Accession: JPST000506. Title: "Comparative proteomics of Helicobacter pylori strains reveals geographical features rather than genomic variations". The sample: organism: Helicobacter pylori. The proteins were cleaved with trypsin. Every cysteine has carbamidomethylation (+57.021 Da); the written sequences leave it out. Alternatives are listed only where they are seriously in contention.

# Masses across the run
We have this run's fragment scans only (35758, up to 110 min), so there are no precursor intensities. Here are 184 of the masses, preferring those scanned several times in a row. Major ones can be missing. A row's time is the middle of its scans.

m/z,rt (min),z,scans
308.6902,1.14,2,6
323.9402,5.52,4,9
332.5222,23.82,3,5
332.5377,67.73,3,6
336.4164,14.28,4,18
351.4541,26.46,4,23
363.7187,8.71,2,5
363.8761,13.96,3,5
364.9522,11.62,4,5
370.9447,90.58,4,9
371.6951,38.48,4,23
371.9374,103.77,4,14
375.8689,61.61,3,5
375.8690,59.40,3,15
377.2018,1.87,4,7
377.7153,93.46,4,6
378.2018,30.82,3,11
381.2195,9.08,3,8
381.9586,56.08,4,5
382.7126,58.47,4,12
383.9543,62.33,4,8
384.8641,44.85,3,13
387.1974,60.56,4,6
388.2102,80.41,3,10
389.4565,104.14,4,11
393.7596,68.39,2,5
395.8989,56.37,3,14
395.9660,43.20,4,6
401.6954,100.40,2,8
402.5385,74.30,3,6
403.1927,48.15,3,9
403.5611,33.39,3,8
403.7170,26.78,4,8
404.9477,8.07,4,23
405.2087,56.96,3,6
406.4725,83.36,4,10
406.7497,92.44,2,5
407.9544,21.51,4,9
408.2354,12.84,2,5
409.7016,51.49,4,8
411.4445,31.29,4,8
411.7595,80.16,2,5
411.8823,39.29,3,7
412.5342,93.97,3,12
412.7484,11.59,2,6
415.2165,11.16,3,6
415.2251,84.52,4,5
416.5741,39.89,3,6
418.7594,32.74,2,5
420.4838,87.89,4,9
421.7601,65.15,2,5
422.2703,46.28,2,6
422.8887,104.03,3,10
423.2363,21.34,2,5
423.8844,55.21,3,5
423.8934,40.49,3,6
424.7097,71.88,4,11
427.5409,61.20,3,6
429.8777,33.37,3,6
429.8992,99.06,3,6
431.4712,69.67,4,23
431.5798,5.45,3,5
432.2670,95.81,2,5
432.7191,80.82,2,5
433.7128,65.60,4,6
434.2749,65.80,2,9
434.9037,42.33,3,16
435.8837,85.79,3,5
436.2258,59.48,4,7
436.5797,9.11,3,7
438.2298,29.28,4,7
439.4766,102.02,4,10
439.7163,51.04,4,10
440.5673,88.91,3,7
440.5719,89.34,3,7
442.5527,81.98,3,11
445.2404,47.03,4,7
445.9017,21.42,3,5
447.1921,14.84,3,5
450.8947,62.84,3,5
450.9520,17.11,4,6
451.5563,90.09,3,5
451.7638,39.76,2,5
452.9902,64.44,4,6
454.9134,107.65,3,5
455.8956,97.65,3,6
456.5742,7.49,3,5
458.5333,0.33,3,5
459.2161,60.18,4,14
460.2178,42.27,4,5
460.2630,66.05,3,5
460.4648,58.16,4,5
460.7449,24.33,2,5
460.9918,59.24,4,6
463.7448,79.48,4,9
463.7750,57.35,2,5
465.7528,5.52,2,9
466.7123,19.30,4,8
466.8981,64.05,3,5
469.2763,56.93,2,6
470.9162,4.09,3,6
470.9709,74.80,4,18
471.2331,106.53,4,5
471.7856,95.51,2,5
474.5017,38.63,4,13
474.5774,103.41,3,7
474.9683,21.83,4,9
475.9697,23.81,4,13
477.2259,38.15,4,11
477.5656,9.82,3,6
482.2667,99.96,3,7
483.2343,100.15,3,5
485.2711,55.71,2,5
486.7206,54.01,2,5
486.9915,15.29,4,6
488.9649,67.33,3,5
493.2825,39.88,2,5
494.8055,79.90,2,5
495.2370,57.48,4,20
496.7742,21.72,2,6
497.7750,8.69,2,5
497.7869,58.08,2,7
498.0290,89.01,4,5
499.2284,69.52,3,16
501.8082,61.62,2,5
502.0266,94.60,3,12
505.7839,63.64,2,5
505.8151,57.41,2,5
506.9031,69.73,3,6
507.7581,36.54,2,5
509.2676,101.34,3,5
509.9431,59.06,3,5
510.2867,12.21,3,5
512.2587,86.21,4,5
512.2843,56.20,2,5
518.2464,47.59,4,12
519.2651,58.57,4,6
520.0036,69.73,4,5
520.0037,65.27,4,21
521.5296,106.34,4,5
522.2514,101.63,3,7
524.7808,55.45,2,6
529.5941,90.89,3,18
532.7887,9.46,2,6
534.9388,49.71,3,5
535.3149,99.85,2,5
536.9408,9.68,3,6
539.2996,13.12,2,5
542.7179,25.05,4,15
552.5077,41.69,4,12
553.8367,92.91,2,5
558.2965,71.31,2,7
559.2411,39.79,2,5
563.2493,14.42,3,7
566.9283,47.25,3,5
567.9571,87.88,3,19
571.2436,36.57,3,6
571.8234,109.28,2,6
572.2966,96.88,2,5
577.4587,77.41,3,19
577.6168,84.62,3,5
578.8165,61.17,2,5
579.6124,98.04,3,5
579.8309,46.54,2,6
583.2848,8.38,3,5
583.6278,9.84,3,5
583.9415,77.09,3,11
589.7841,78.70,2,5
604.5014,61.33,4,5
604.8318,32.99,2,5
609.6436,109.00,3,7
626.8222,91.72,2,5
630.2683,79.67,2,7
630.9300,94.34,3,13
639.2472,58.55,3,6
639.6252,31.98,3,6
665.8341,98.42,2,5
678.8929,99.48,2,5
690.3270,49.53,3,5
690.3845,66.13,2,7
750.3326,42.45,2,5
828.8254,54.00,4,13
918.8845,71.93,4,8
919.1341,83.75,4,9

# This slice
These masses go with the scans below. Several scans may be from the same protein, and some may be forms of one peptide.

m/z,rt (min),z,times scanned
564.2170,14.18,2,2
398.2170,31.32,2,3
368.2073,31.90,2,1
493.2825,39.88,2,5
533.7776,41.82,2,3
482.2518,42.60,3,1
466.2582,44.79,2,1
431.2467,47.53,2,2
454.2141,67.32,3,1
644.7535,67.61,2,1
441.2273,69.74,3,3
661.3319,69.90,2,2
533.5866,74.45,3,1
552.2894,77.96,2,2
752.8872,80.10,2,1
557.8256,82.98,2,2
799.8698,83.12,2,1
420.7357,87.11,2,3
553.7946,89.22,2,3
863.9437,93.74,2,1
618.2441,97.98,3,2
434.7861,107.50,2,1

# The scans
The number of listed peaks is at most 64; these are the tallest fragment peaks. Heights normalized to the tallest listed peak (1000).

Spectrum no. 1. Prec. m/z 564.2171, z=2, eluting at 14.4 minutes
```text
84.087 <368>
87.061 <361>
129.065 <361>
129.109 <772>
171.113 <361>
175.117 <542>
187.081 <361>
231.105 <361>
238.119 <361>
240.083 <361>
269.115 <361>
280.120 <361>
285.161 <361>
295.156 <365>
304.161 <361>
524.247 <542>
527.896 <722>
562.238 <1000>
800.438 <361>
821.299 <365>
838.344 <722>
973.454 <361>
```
Matched peaks: 175.117 y1; 304.161 y2; 562.238 y4; 838.344 y6
Peptide: ECFEEEER (70%)
From: a variant or close relative of Alanine--tRNA ligase (alaS, P56452), if the peptide is right

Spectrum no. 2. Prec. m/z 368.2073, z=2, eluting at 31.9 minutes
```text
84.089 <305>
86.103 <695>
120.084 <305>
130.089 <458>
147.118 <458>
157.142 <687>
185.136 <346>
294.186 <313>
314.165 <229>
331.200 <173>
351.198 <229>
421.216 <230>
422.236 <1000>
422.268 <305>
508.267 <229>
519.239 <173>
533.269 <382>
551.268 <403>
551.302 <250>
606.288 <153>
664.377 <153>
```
Matched peaks: 120.084 imm F; 294.186 y2; 314.165 b3; 351.198 y3; 422.236 y4; 533.269 y5-18; 551.268 y5; 664.377 y6
Peptide: ALEAGFK (95%)
From: Ferrous iron transport protein B (feoB, A0A7K1P232)

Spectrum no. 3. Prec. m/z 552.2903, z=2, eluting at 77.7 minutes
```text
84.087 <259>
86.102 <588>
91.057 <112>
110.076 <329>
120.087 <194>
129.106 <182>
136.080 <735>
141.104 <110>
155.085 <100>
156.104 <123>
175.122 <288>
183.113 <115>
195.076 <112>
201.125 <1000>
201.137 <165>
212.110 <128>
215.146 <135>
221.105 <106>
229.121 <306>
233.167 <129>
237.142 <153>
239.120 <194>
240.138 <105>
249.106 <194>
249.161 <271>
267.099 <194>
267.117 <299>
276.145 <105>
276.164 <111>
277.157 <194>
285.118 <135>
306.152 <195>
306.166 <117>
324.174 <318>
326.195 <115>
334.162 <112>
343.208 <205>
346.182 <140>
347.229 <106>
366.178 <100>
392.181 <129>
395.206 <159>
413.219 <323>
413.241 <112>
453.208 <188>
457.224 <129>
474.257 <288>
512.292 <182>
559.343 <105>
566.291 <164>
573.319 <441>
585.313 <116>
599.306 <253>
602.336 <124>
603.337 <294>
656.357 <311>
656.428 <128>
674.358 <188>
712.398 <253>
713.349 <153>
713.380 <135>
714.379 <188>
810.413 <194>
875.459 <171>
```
Matched peaks: 201.125 a2; 229.121 b2; 366.178 int. VHE; 392.181 b3; 395.206 y3-18; 413.219 y3; 453.208 int. SVHE; 512.292 y4; 599.306 y5; 712.398 y6; 810.413 b7-18; 875.459 y7
Peptide: DLYISVHEK (98%)
From: Alanine--tRNA ligase (alaS, P56452)

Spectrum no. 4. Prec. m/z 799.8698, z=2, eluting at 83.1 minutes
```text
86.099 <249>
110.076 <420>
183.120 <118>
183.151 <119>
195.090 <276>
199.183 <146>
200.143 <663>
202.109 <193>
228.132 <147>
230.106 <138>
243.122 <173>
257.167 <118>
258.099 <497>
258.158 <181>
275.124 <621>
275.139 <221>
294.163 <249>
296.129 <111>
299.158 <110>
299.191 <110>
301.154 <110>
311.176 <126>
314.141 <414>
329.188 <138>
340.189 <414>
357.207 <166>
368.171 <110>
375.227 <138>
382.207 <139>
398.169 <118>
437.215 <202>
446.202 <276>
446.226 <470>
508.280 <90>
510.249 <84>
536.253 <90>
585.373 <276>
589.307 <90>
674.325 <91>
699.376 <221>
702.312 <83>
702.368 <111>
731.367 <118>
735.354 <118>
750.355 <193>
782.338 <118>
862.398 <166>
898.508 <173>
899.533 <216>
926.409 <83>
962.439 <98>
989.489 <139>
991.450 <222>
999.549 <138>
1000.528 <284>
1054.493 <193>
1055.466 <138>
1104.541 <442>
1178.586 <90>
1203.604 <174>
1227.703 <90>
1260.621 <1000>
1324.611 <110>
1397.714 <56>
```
Matched peaks: 275.124 b2; 314.141 b3-18; 674.325 y6-64; 926.409 y8; 991.450 y9-64; 1055.466 y9; 1104.541 y10-64; 1203.604 y11-64; 1260.621 y12-64; 1324.611 y12
Peptide: HHGVIETSLDM(+15.99)GMR (35%) or HHGVIETSLDMGM(+15.99)R (25%)
The fragments leave the site open.
From: Small ribosomal subunit protein bS6 (rpsF, P56013), if the peptide is right

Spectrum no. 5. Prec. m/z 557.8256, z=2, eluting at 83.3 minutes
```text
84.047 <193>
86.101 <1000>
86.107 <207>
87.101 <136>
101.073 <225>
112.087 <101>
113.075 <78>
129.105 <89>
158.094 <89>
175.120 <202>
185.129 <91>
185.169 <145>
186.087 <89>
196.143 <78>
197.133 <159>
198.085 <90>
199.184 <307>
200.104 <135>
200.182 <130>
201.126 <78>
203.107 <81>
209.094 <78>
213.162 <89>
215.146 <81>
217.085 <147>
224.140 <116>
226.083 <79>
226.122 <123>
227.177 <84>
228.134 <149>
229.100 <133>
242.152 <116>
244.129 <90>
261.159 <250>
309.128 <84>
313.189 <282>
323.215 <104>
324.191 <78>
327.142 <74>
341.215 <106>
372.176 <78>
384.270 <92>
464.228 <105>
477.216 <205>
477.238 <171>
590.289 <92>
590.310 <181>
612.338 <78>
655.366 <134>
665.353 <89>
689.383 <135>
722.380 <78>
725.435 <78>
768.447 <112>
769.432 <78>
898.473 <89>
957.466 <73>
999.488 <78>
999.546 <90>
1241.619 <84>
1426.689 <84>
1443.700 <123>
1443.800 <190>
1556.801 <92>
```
Matched peaks: 185.129 b2; 244.129 y2-17; 261.159 y2; 313.189 b3; 477.238 y4; 590.310 y5; 689.383 y6
Peptide: IAQLVISENK (90%)
From: Ferrous iron transport protein B (feoB, A0A7K1P232)

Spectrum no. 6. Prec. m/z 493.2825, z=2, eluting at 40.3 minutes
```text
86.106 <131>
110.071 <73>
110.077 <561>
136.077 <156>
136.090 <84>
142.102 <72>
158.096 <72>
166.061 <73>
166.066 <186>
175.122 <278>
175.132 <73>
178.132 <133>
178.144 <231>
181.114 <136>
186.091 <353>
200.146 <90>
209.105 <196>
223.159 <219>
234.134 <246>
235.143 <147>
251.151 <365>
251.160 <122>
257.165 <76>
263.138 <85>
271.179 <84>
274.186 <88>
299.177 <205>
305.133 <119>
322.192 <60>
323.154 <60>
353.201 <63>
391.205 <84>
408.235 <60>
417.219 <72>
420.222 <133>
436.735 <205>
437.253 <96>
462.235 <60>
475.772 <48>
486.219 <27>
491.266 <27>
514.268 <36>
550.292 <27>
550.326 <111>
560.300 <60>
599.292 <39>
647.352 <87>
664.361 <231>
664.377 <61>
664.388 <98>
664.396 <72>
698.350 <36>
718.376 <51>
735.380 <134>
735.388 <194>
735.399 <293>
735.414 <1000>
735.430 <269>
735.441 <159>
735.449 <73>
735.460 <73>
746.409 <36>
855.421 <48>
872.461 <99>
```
Matched peaks: 110.071 imm H; 136.077 imm Y; 175.122 y1; 223.159 a2; 251.151 b2; 257.165 y2-17; 274.186 y2; 322.192 b3; 420.222 y3-17; 436.735 y7^2+; 437.253 y3; 462.235 int. ANIY; 550.326 y4; 647.352 y5-17; 664.377 y5; 718.376 y6-17; 735.414 y6; 872.461 y7
Peptide: LHANIYVR (99%)
From: Acetone carboxylase subunit gamma (DB721_02825, A0A2T6SBR8)

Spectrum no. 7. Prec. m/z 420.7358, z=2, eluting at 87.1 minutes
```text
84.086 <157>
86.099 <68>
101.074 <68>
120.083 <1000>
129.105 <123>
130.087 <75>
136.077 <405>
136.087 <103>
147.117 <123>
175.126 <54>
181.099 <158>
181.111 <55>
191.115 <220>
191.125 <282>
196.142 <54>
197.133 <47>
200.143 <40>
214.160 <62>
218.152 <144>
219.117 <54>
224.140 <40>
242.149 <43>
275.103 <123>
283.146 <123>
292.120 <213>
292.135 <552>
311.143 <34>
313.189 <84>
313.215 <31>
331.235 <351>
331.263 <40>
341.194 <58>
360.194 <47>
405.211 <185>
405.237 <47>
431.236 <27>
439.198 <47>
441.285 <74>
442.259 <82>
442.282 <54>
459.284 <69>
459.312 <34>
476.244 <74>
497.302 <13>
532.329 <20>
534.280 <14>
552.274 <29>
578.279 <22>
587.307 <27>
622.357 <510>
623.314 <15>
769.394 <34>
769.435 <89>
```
Matched peaks: 86.099 imm L/I; 120.083 imm F; 130.087 y1-17; 136.077 imm Y; 191.115 a2; 218.152 y2; 242.149 int. QL; 313.189 int. QLA; 331.235 y3; 405.211 int. YQL; 439.198 int. FYQ; 441.285 y4-18; 442.259 y4-17; 459.284 y4; 622.357 y5; 623.314 b5; 769.435 y6
Peptide: AFYQLAK (99%)
From: Alanine--tRNA ligase (alaS, P56452)

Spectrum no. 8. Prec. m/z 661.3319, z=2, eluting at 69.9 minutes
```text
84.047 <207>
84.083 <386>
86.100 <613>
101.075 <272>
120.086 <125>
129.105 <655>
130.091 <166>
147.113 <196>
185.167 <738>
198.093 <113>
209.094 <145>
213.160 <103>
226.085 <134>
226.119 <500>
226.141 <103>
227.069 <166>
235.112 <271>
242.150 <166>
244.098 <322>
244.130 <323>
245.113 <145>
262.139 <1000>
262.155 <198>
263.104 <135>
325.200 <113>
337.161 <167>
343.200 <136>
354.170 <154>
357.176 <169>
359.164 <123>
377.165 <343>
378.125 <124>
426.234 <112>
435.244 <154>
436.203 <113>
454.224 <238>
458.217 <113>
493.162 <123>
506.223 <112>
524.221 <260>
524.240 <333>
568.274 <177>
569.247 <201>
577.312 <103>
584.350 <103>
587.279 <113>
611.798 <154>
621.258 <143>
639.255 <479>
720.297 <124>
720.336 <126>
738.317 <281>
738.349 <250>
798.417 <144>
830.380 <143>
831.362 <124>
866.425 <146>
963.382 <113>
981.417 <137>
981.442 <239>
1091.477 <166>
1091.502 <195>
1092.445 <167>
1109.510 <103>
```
Matched peaks: 147.113 y1; 185.167 a2; 213.160 b2; 244.130 y2-18; 245.113 y2-17; 262.139 y2; 343.200 int. DKV; 357.176 int. LQD; 377.165 y3; 506.223 y4-18; 524.240 y4; 584.350 b5; 611.798 y10^2+; 621.258 y5-18; 639.255 y5; 738.317 y6; 866.425 y7; 981.442 y8; 1091.502 y9-18; 1109.510 y9
Peptide: VLQDKVDFDDK (99%)
From: Acetone carboxylase subunit gamma (DB721_02825, A0A2T6SBR8)

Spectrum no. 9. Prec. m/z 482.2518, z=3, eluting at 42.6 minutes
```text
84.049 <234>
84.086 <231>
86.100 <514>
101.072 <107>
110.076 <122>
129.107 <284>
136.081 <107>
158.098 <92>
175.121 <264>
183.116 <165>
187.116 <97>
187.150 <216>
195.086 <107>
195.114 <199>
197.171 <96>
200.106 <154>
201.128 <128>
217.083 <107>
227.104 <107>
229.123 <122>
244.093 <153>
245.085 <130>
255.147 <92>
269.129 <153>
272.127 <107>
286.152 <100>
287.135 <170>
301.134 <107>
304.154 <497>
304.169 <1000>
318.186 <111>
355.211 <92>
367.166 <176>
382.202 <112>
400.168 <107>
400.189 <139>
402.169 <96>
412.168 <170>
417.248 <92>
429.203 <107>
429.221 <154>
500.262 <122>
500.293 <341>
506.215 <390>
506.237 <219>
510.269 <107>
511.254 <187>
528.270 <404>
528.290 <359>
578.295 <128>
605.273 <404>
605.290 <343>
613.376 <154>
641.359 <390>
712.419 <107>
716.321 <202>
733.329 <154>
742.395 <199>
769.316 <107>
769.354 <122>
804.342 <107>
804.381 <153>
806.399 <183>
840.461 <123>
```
Matched peaks: 175.121 y1; 286.152 y2-18; 287.135 y2-17; 382.202 y10^3+; 402.169 y3-17; 429.203 b4; 500.262 y9-17^2+; 506.215 y4; 510.269 b5-18; 511.254 b5-17; 528.270 b5; 605.290 y5; 641.359 b6; 716.321 y6-17; 804.381 y7; 840.461 b8
Peptide: KGDQVIAQVSDER (99%)
From: Alanine--tRNA ligase (alaS, P56452)

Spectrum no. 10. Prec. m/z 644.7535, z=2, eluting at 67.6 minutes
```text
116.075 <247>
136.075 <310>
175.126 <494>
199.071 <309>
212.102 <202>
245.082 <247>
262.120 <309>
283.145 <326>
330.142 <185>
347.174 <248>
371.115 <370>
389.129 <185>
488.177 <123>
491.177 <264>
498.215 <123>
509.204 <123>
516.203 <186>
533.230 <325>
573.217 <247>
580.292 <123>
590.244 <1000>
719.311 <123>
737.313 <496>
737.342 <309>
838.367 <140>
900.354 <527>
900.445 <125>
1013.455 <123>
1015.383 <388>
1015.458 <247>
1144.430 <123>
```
Matched peaks: 136.075 imm Y; 330.142 y3-17; 347.174 y3; 371.115 b4-18; 389.129 b4; 516.203 y5-17; 533.230 y5; 573.217 y6-17; 590.244 y6; 719.311 y7-18; 737.313 y7
Peptide: GSEDYFGGEGDR (90%)
From: Alanine--tRNA ligase (alaS, P56452)

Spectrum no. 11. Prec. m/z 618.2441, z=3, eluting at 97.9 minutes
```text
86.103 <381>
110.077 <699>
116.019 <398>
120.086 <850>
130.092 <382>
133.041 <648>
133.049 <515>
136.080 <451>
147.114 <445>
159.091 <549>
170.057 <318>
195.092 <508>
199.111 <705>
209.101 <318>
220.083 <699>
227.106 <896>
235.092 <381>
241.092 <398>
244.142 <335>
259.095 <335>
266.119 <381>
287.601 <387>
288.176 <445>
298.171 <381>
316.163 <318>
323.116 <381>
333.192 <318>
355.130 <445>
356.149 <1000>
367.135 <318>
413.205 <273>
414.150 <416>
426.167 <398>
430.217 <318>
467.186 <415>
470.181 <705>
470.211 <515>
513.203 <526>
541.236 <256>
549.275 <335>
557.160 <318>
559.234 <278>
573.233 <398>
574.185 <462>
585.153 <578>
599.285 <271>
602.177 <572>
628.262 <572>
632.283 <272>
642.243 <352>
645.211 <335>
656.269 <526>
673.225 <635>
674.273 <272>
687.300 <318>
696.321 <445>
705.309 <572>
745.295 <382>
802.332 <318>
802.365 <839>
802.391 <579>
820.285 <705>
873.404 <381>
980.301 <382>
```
Matched peaks: 133.041 a1; 147.114 y1; 159.091 imm W; 316.163 y2-17; 333.192 y2; 574.185 a5; 602.177 b5; 673.225 b6; 687.300 y5-18; 705.309 y5; 802.365 y6; 820.285 b7; 873.404 y7; 980.301 b8
Peptide: CSCGHAFCAPEENWK (99%)
From: Acetone carboxylase subunit gamma (DB721_02825, A0A2T6SBR8)

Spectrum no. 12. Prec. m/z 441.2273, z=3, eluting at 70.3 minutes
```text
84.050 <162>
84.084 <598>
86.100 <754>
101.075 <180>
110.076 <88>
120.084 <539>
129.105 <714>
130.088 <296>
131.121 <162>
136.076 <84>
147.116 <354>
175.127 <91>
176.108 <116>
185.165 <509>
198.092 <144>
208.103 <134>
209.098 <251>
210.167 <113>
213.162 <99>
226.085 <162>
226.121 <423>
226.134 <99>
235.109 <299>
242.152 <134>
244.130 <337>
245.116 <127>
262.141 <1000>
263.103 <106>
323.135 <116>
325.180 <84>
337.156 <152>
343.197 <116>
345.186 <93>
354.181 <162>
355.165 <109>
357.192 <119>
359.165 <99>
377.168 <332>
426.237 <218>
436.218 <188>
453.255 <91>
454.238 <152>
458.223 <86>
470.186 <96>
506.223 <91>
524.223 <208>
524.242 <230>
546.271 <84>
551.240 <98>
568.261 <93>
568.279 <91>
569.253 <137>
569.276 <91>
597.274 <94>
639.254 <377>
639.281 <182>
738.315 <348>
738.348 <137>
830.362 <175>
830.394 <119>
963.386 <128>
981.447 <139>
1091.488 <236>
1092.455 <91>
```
Same neutral mass as scan 8, at another charge and at about the same time. Shared peaks include that scan's b2, y1, y2, y3, y4, y5 and y8.
Matched peaks: 120.084 imm F; 130.088 y1-17; 147.116 y1; 185.165 a2; 213.162 b2; 244.130 y2-18; 245.116 y2-17; 262.141 y2; 343.197 int. DKV; 359.165 y3-18; 377.168 y3; 506.223 y4-18; 524.242 y4; 639.254 y5; 738.348 y6; 981.447 y8; 1091.488 y9-18
Peptide: VLQDKVDFDDK (99%)
From: Acetone carboxylase subunit gamma (DB721_02825, A0A2T6SBR8)

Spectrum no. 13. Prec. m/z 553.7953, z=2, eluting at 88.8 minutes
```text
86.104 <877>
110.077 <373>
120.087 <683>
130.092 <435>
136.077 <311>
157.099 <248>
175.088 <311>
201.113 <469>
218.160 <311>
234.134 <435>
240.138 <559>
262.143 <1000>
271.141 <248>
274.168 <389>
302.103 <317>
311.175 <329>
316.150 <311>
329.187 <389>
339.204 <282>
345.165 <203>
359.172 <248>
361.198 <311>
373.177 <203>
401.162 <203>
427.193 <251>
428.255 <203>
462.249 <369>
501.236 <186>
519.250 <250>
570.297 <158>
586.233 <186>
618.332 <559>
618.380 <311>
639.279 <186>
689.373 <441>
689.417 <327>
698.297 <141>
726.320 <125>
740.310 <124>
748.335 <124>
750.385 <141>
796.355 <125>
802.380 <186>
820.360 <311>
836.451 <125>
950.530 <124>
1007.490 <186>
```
Matched peaks: 157.099 b2; 262.143 y2; 271.141 b3; 462.249 y4; 689.373 y7; 836.451 y8
Peptide: VGNFAGVTVDK (99%)
From: Ferrous iron transport protein B (feoB, A0A7K1P232)

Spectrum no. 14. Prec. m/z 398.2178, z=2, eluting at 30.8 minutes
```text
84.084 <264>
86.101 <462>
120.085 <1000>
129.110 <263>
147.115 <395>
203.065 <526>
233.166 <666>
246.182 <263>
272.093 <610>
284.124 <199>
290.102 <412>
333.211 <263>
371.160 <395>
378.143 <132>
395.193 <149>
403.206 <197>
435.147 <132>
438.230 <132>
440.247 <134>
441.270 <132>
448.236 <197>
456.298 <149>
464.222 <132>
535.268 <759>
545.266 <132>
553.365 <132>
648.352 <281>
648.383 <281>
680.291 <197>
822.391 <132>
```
Matched peaks: 147.115 y1; 233.166 a2; 246.182 y2; 333.211 y3; 448.236 y4; 535.268 y5; 648.352 y6
Peptide: FLSDSVK (99%)
From: Ferrous iron transport protein B (feoB, A0A7K1P232)

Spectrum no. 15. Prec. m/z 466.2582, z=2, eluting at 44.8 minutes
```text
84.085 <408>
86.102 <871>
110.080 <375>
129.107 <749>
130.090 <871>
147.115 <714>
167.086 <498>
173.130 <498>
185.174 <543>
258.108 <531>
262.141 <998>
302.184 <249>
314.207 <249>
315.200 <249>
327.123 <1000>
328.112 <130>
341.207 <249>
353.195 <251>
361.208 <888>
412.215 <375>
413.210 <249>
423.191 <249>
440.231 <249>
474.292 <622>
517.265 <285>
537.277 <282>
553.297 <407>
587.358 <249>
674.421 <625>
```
Matched peaks: 147.115 y1; 258.108 b2; 262.141 y2; 314.207 int. SLL; 328.112 b3-17; 361.208 y3; 474.292 y4; 553.297 b5-18; 674.421 y6
Peptide: QESLLVDK (99%)
From: Ferrous iron transport protein B (feoB, A0A7K1P232)

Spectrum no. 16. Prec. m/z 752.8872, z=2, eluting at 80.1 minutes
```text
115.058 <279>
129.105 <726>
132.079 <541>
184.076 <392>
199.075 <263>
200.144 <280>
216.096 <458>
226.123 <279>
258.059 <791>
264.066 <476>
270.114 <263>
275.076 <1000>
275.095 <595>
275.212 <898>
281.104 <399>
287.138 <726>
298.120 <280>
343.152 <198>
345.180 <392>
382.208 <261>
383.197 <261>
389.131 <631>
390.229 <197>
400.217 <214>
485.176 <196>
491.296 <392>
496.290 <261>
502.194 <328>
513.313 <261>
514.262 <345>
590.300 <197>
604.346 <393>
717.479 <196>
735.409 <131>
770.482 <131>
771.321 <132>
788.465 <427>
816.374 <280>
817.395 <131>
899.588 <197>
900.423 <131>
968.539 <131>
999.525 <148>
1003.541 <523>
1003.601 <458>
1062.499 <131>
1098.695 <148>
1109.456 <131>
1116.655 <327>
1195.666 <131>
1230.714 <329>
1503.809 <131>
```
Matched peaks: 258.059 b2-17; 275.076 b2; 275.212 y2; 287.138 int. SQA; 345.180 int. TDK; 389.131 b3; 390.229 y3; 400.217 int. LSQA; 485.176 b4-17; 770.482 y7-18; 771.321 b7-17; 1116.655 y10; 1230.714 y11
Peptide: NCNLSQALITDKK (90%)
From: Septum site-determining protein MinD (BB468_01745, A0AB36S1R1)

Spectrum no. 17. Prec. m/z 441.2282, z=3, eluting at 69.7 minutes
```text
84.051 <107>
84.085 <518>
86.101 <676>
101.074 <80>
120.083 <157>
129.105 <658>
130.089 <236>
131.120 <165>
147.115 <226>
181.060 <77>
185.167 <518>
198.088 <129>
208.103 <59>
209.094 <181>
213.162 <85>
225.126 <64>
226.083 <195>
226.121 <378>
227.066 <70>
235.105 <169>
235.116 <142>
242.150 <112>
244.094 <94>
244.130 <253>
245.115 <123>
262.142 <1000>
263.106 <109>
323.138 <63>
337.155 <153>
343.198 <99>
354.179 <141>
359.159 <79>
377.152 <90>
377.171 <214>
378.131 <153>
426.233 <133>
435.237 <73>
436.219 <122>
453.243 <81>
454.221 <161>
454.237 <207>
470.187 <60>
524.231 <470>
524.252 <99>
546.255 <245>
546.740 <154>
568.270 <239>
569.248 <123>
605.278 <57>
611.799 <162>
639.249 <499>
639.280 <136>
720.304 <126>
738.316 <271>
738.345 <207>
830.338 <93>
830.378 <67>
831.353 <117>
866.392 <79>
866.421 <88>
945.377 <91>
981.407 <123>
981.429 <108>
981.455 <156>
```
The same precursor as scan 12. The peaks in common include that scan's b2, y1, y2, y3, y4 and y8.
Matched peaks: 120.083 imm F; 147.115 y1; 185.167 a2; 213.162 b2; 244.130 y2-18; 245.115 y2-17; 262.142 y2; 343.198 int. DKV; 359.159 y3-18; 377.171 y3; 378.131 int. DFD; 524.231 y4; 546.255 y9-18^2+; 546.740 y9-17^2+; 611.799 y10^2+; 738.316 y6; 866.421 y7; 981.455 y8
Peptide: VLQDKVDFDDK (99%)
From: Acetone carboxylase subunit gamma (DB721_02825, A0A2T6SBR8)

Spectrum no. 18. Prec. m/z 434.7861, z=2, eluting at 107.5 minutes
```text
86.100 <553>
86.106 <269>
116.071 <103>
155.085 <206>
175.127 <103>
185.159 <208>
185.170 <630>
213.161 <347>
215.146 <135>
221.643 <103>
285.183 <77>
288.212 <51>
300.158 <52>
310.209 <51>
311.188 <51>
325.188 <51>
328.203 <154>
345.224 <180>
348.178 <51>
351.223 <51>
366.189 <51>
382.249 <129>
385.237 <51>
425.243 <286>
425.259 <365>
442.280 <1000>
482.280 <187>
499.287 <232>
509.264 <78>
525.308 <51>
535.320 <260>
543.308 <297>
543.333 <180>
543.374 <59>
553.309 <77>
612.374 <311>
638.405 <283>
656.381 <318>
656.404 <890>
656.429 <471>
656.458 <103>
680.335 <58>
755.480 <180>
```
Matched peaks: 213.161 b2; 221.643 y4^2+; 328.203 y3-17; 345.224 y3; 442.280 y4; 525.308 y5-18; 543.333 y5; 638.405 y6-18; 656.404 y6; 755.480 y7
Peptide: LVITPGLR (35%) or LVITPGIR (30%) or LVLTPGLR (30%)
Leucine and isoleucine cannot be told apart here.
From: Ligand-gated channel (C2R72_08060, A0A2T6V3U8)

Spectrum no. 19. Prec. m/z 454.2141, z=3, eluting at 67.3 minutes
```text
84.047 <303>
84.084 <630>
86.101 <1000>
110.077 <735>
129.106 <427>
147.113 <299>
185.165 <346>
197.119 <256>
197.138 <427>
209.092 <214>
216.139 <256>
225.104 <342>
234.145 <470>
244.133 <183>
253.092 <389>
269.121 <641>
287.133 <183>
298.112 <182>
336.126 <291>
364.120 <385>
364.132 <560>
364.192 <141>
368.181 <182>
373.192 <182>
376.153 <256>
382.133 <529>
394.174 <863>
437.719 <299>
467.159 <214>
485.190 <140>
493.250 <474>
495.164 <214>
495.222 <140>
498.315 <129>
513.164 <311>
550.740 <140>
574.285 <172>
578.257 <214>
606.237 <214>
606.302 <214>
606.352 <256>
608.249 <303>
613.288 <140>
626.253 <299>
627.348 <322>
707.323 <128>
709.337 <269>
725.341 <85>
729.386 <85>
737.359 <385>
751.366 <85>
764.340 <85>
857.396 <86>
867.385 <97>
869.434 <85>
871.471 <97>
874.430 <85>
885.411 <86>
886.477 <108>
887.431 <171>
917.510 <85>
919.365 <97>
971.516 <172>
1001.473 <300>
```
Matched peaks: 147.113 y1; 234.145 y2; 394.174 y3; 437.719 y7^2+; 493.250 y4; 495.222 y8^2+; 550.740 y9-18^2+; 737.359 y6; 857.396 y7-17; 874.430 y7
Peptide: ELEDHMIVCSK (99%)
From: Prokaryotic metallothionein family protein (F7218_01405, A0A7K1NYS0)

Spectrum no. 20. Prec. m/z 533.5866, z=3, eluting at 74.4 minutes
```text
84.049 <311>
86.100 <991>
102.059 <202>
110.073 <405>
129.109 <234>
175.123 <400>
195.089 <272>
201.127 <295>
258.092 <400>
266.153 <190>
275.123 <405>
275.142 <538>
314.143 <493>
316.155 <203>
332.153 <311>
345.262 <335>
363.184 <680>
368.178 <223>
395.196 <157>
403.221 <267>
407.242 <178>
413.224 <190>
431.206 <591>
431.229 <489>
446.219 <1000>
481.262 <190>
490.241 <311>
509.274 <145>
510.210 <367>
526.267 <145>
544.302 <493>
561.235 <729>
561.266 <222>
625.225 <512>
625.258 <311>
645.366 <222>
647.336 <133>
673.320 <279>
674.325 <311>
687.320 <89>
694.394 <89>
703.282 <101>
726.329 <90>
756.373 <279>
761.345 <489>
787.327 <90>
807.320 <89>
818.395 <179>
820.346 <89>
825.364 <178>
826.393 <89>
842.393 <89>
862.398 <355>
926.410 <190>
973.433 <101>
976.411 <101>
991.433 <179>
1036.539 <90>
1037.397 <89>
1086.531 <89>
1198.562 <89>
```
Matched peaks: 110.073 imm H; 275.123 b2; 332.153 b3; 363.184 y3; 403.221 a4; 407.242 int. HGVI; 431.206 b4; 446.219 y4-64; 510.210 y4; 544.302 b5; 756.373 b7-18; 825.364 y7; 926.410 y8
Peptide: HHGVIETSLDM(+15.99)GMR (90%) or HHGVIETSLDMGM(+15.99)R (10%)
The fragments leave the site open.
From: Small ribosomal subunit protein bS6 (rpsF, P56013)

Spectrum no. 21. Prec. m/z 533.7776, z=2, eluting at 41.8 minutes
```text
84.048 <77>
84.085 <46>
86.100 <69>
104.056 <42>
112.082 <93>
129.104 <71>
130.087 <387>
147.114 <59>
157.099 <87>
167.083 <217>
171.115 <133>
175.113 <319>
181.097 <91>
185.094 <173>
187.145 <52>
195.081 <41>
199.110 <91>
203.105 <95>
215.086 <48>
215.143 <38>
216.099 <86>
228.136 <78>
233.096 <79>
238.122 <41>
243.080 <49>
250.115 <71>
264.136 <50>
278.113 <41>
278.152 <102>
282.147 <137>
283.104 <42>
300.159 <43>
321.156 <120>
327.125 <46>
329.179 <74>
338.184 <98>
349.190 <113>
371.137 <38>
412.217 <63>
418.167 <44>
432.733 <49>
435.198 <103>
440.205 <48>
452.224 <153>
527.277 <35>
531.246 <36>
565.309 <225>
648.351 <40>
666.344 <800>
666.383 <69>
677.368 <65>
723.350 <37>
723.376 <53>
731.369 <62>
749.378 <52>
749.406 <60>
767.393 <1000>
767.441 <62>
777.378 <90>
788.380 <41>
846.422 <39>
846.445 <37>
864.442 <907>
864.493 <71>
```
Matched peaks: 185.094 b2-18; 203.105 b2; 228.136 int. LN; 278.113 int. NY; 282.147 b3-18; 300.159 b3; 321.156 y2-17; 329.179 int. TLN; 338.184 y2; 432.733 y7^2+; 435.198 y3-17; 452.224 y3; 565.309 y4; 648.351 y5-18; 666.344 y5; 749.406 y6-18; 767.393 y6; 846.445 y7-18; 864.442 y7
Peptide: TTPTTLNYR (99%)
From: NAD(P)/FAD-dependent oxidoreductase (RGC53_06330, A0AAW8XE08)

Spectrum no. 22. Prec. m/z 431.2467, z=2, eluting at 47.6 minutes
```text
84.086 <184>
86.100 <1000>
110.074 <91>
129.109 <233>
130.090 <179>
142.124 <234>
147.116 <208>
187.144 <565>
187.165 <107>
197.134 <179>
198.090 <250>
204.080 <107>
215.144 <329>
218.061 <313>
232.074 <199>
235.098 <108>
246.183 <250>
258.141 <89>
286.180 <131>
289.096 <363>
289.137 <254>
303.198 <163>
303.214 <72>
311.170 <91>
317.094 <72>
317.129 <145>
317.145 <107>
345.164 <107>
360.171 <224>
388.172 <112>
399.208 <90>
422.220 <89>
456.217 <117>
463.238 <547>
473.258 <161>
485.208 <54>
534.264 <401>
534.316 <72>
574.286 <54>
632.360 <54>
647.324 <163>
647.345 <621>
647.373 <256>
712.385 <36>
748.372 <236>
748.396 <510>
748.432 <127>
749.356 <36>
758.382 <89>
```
Matched peaks: 187.144 a2; 246.183 y2; 286.180 y3-17; 289.096 int. ACG; 303.198 y3; 463.238 y4; 534.264 y5; 647.345 y6; 748.396 y7
Peptide: ITLACGVK (99%)
From: Alanine--tRNA ligase (alaS, P56452)

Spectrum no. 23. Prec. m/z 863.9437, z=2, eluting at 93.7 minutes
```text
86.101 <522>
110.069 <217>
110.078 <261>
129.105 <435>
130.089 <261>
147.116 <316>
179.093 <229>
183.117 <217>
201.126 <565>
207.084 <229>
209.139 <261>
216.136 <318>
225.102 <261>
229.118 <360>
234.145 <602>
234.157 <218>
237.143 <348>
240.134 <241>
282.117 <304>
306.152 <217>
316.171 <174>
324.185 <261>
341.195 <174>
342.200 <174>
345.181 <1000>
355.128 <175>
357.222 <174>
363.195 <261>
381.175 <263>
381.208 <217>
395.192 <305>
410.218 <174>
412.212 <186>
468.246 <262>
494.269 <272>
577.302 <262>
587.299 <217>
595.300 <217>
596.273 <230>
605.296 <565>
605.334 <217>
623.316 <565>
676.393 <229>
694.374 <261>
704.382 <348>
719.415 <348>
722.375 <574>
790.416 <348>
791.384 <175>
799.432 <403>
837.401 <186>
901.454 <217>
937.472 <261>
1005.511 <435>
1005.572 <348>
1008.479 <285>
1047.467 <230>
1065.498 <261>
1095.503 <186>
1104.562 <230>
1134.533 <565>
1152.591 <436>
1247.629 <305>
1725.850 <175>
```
Matched peaks: 110.069 imm H; 201.126 a2; 216.136 y2-18; 229.118 b2; 234.145 y2; 282.117 int. GSH; 342.200 b3; 345.181 y3-18; 381.208 b4-18; 468.246 b5-18; 494.269 y10-18^2+; 605.296 b6-18; 623.316 b6; 704.382 b7-18; 722.375 b7; 790.416 y8; 799.432 y16^2+; 901.454 y9-17; 937.472 b9; 1005.511 y10; 1134.533 b12-18; 1247.629 b13-18
Peptide: EVLGSHVSQAGSLVESK (90%)
From: Alanine--tRNA ligase (alaS, P56452)

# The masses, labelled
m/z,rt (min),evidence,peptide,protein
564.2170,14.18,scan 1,ECFEEEER (uncertain),"a variant or close relative of alaS, if the peptide is right"
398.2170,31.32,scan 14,FLSDSVK,feoB
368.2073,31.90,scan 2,ALEAGFK,feoB
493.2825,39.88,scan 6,LHANIYVR,Acetone carboxylase subunit gamma (A0A2T6SBR8)
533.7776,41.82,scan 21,TTPTTLNYR,NAD(P)/FAD-dependent oxidoreductase (A0AAW8XE08)
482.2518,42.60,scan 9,KGDQVIAQVSDER,alaS
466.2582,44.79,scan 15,QESLLVDK,feoB
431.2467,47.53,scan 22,ITLACGVK,alaS
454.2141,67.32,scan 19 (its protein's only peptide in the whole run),ELEDHMIVCSK,Prokaryotic metallothionein family protein (A0A7K1NYS0) (rests on one peptide)
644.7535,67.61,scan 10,GSEDYFGGEGDR,alaS
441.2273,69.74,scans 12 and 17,VLQDKVDFDDK,Acetone carboxylase subunit gamma (A0A2T6SBR8)
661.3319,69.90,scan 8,VLQDKVDFDDK,Acetone carboxylase subunit gamma (A0A2T6SBR8)
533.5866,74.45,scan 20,HHGVIETSLDM(+15.99)GMR (site uncertain),rpsF
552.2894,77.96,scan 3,DLYISVHEK,alaS
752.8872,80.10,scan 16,NCNLSQALITDKK,Septum site-determining protein MinD (A0AB36S1R1)
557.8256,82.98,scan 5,IAQLVISENK,feoB
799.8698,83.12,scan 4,HHGVIETSLDM(+15.99)GMR (only a guess),"rpsF, if the peptide is right"
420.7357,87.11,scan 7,AFYQLAK,alaS
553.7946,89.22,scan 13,VGNFAGVTVDK,feoB
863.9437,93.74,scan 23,EVLGSHVSQAGSLVESK,alaS
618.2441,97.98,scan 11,CSCGHAFCAPEENWK,Acetone carboxylase subunit gamma (A0A2T6SBR8)
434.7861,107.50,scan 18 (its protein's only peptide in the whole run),LVITPGLR (I or L uncertain),Ligand-gated channel (A0A2T6V3U8) (rests on one peptide)

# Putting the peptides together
- Scans 2, 5, 13, 14 and 15: 5 peptides of Ferrous iron transport protein B (feoB, A0A7K1P232). These scans cover residues 30-40, 196-205, 251-264 and 482-489 of its 642 residues.
- Scans 3, 7, 9, 10, 22 and 23: 6 peptides of Alanine--tRNA ligase (alaS, P56452). These scans cover residues 120-128, 180-191, 535-547, 566-582, 692-698 and 785-792 of its 847 residues. Scan 1 may belong here too.
- Scans 6, 8, 11, 12 and 17: 3 peptides of Acetone carboxylase subunit gamma (DB721_02825, A0A2T6SBR8). These scans cover residues 43-53 and 76-98 of its 168 residues.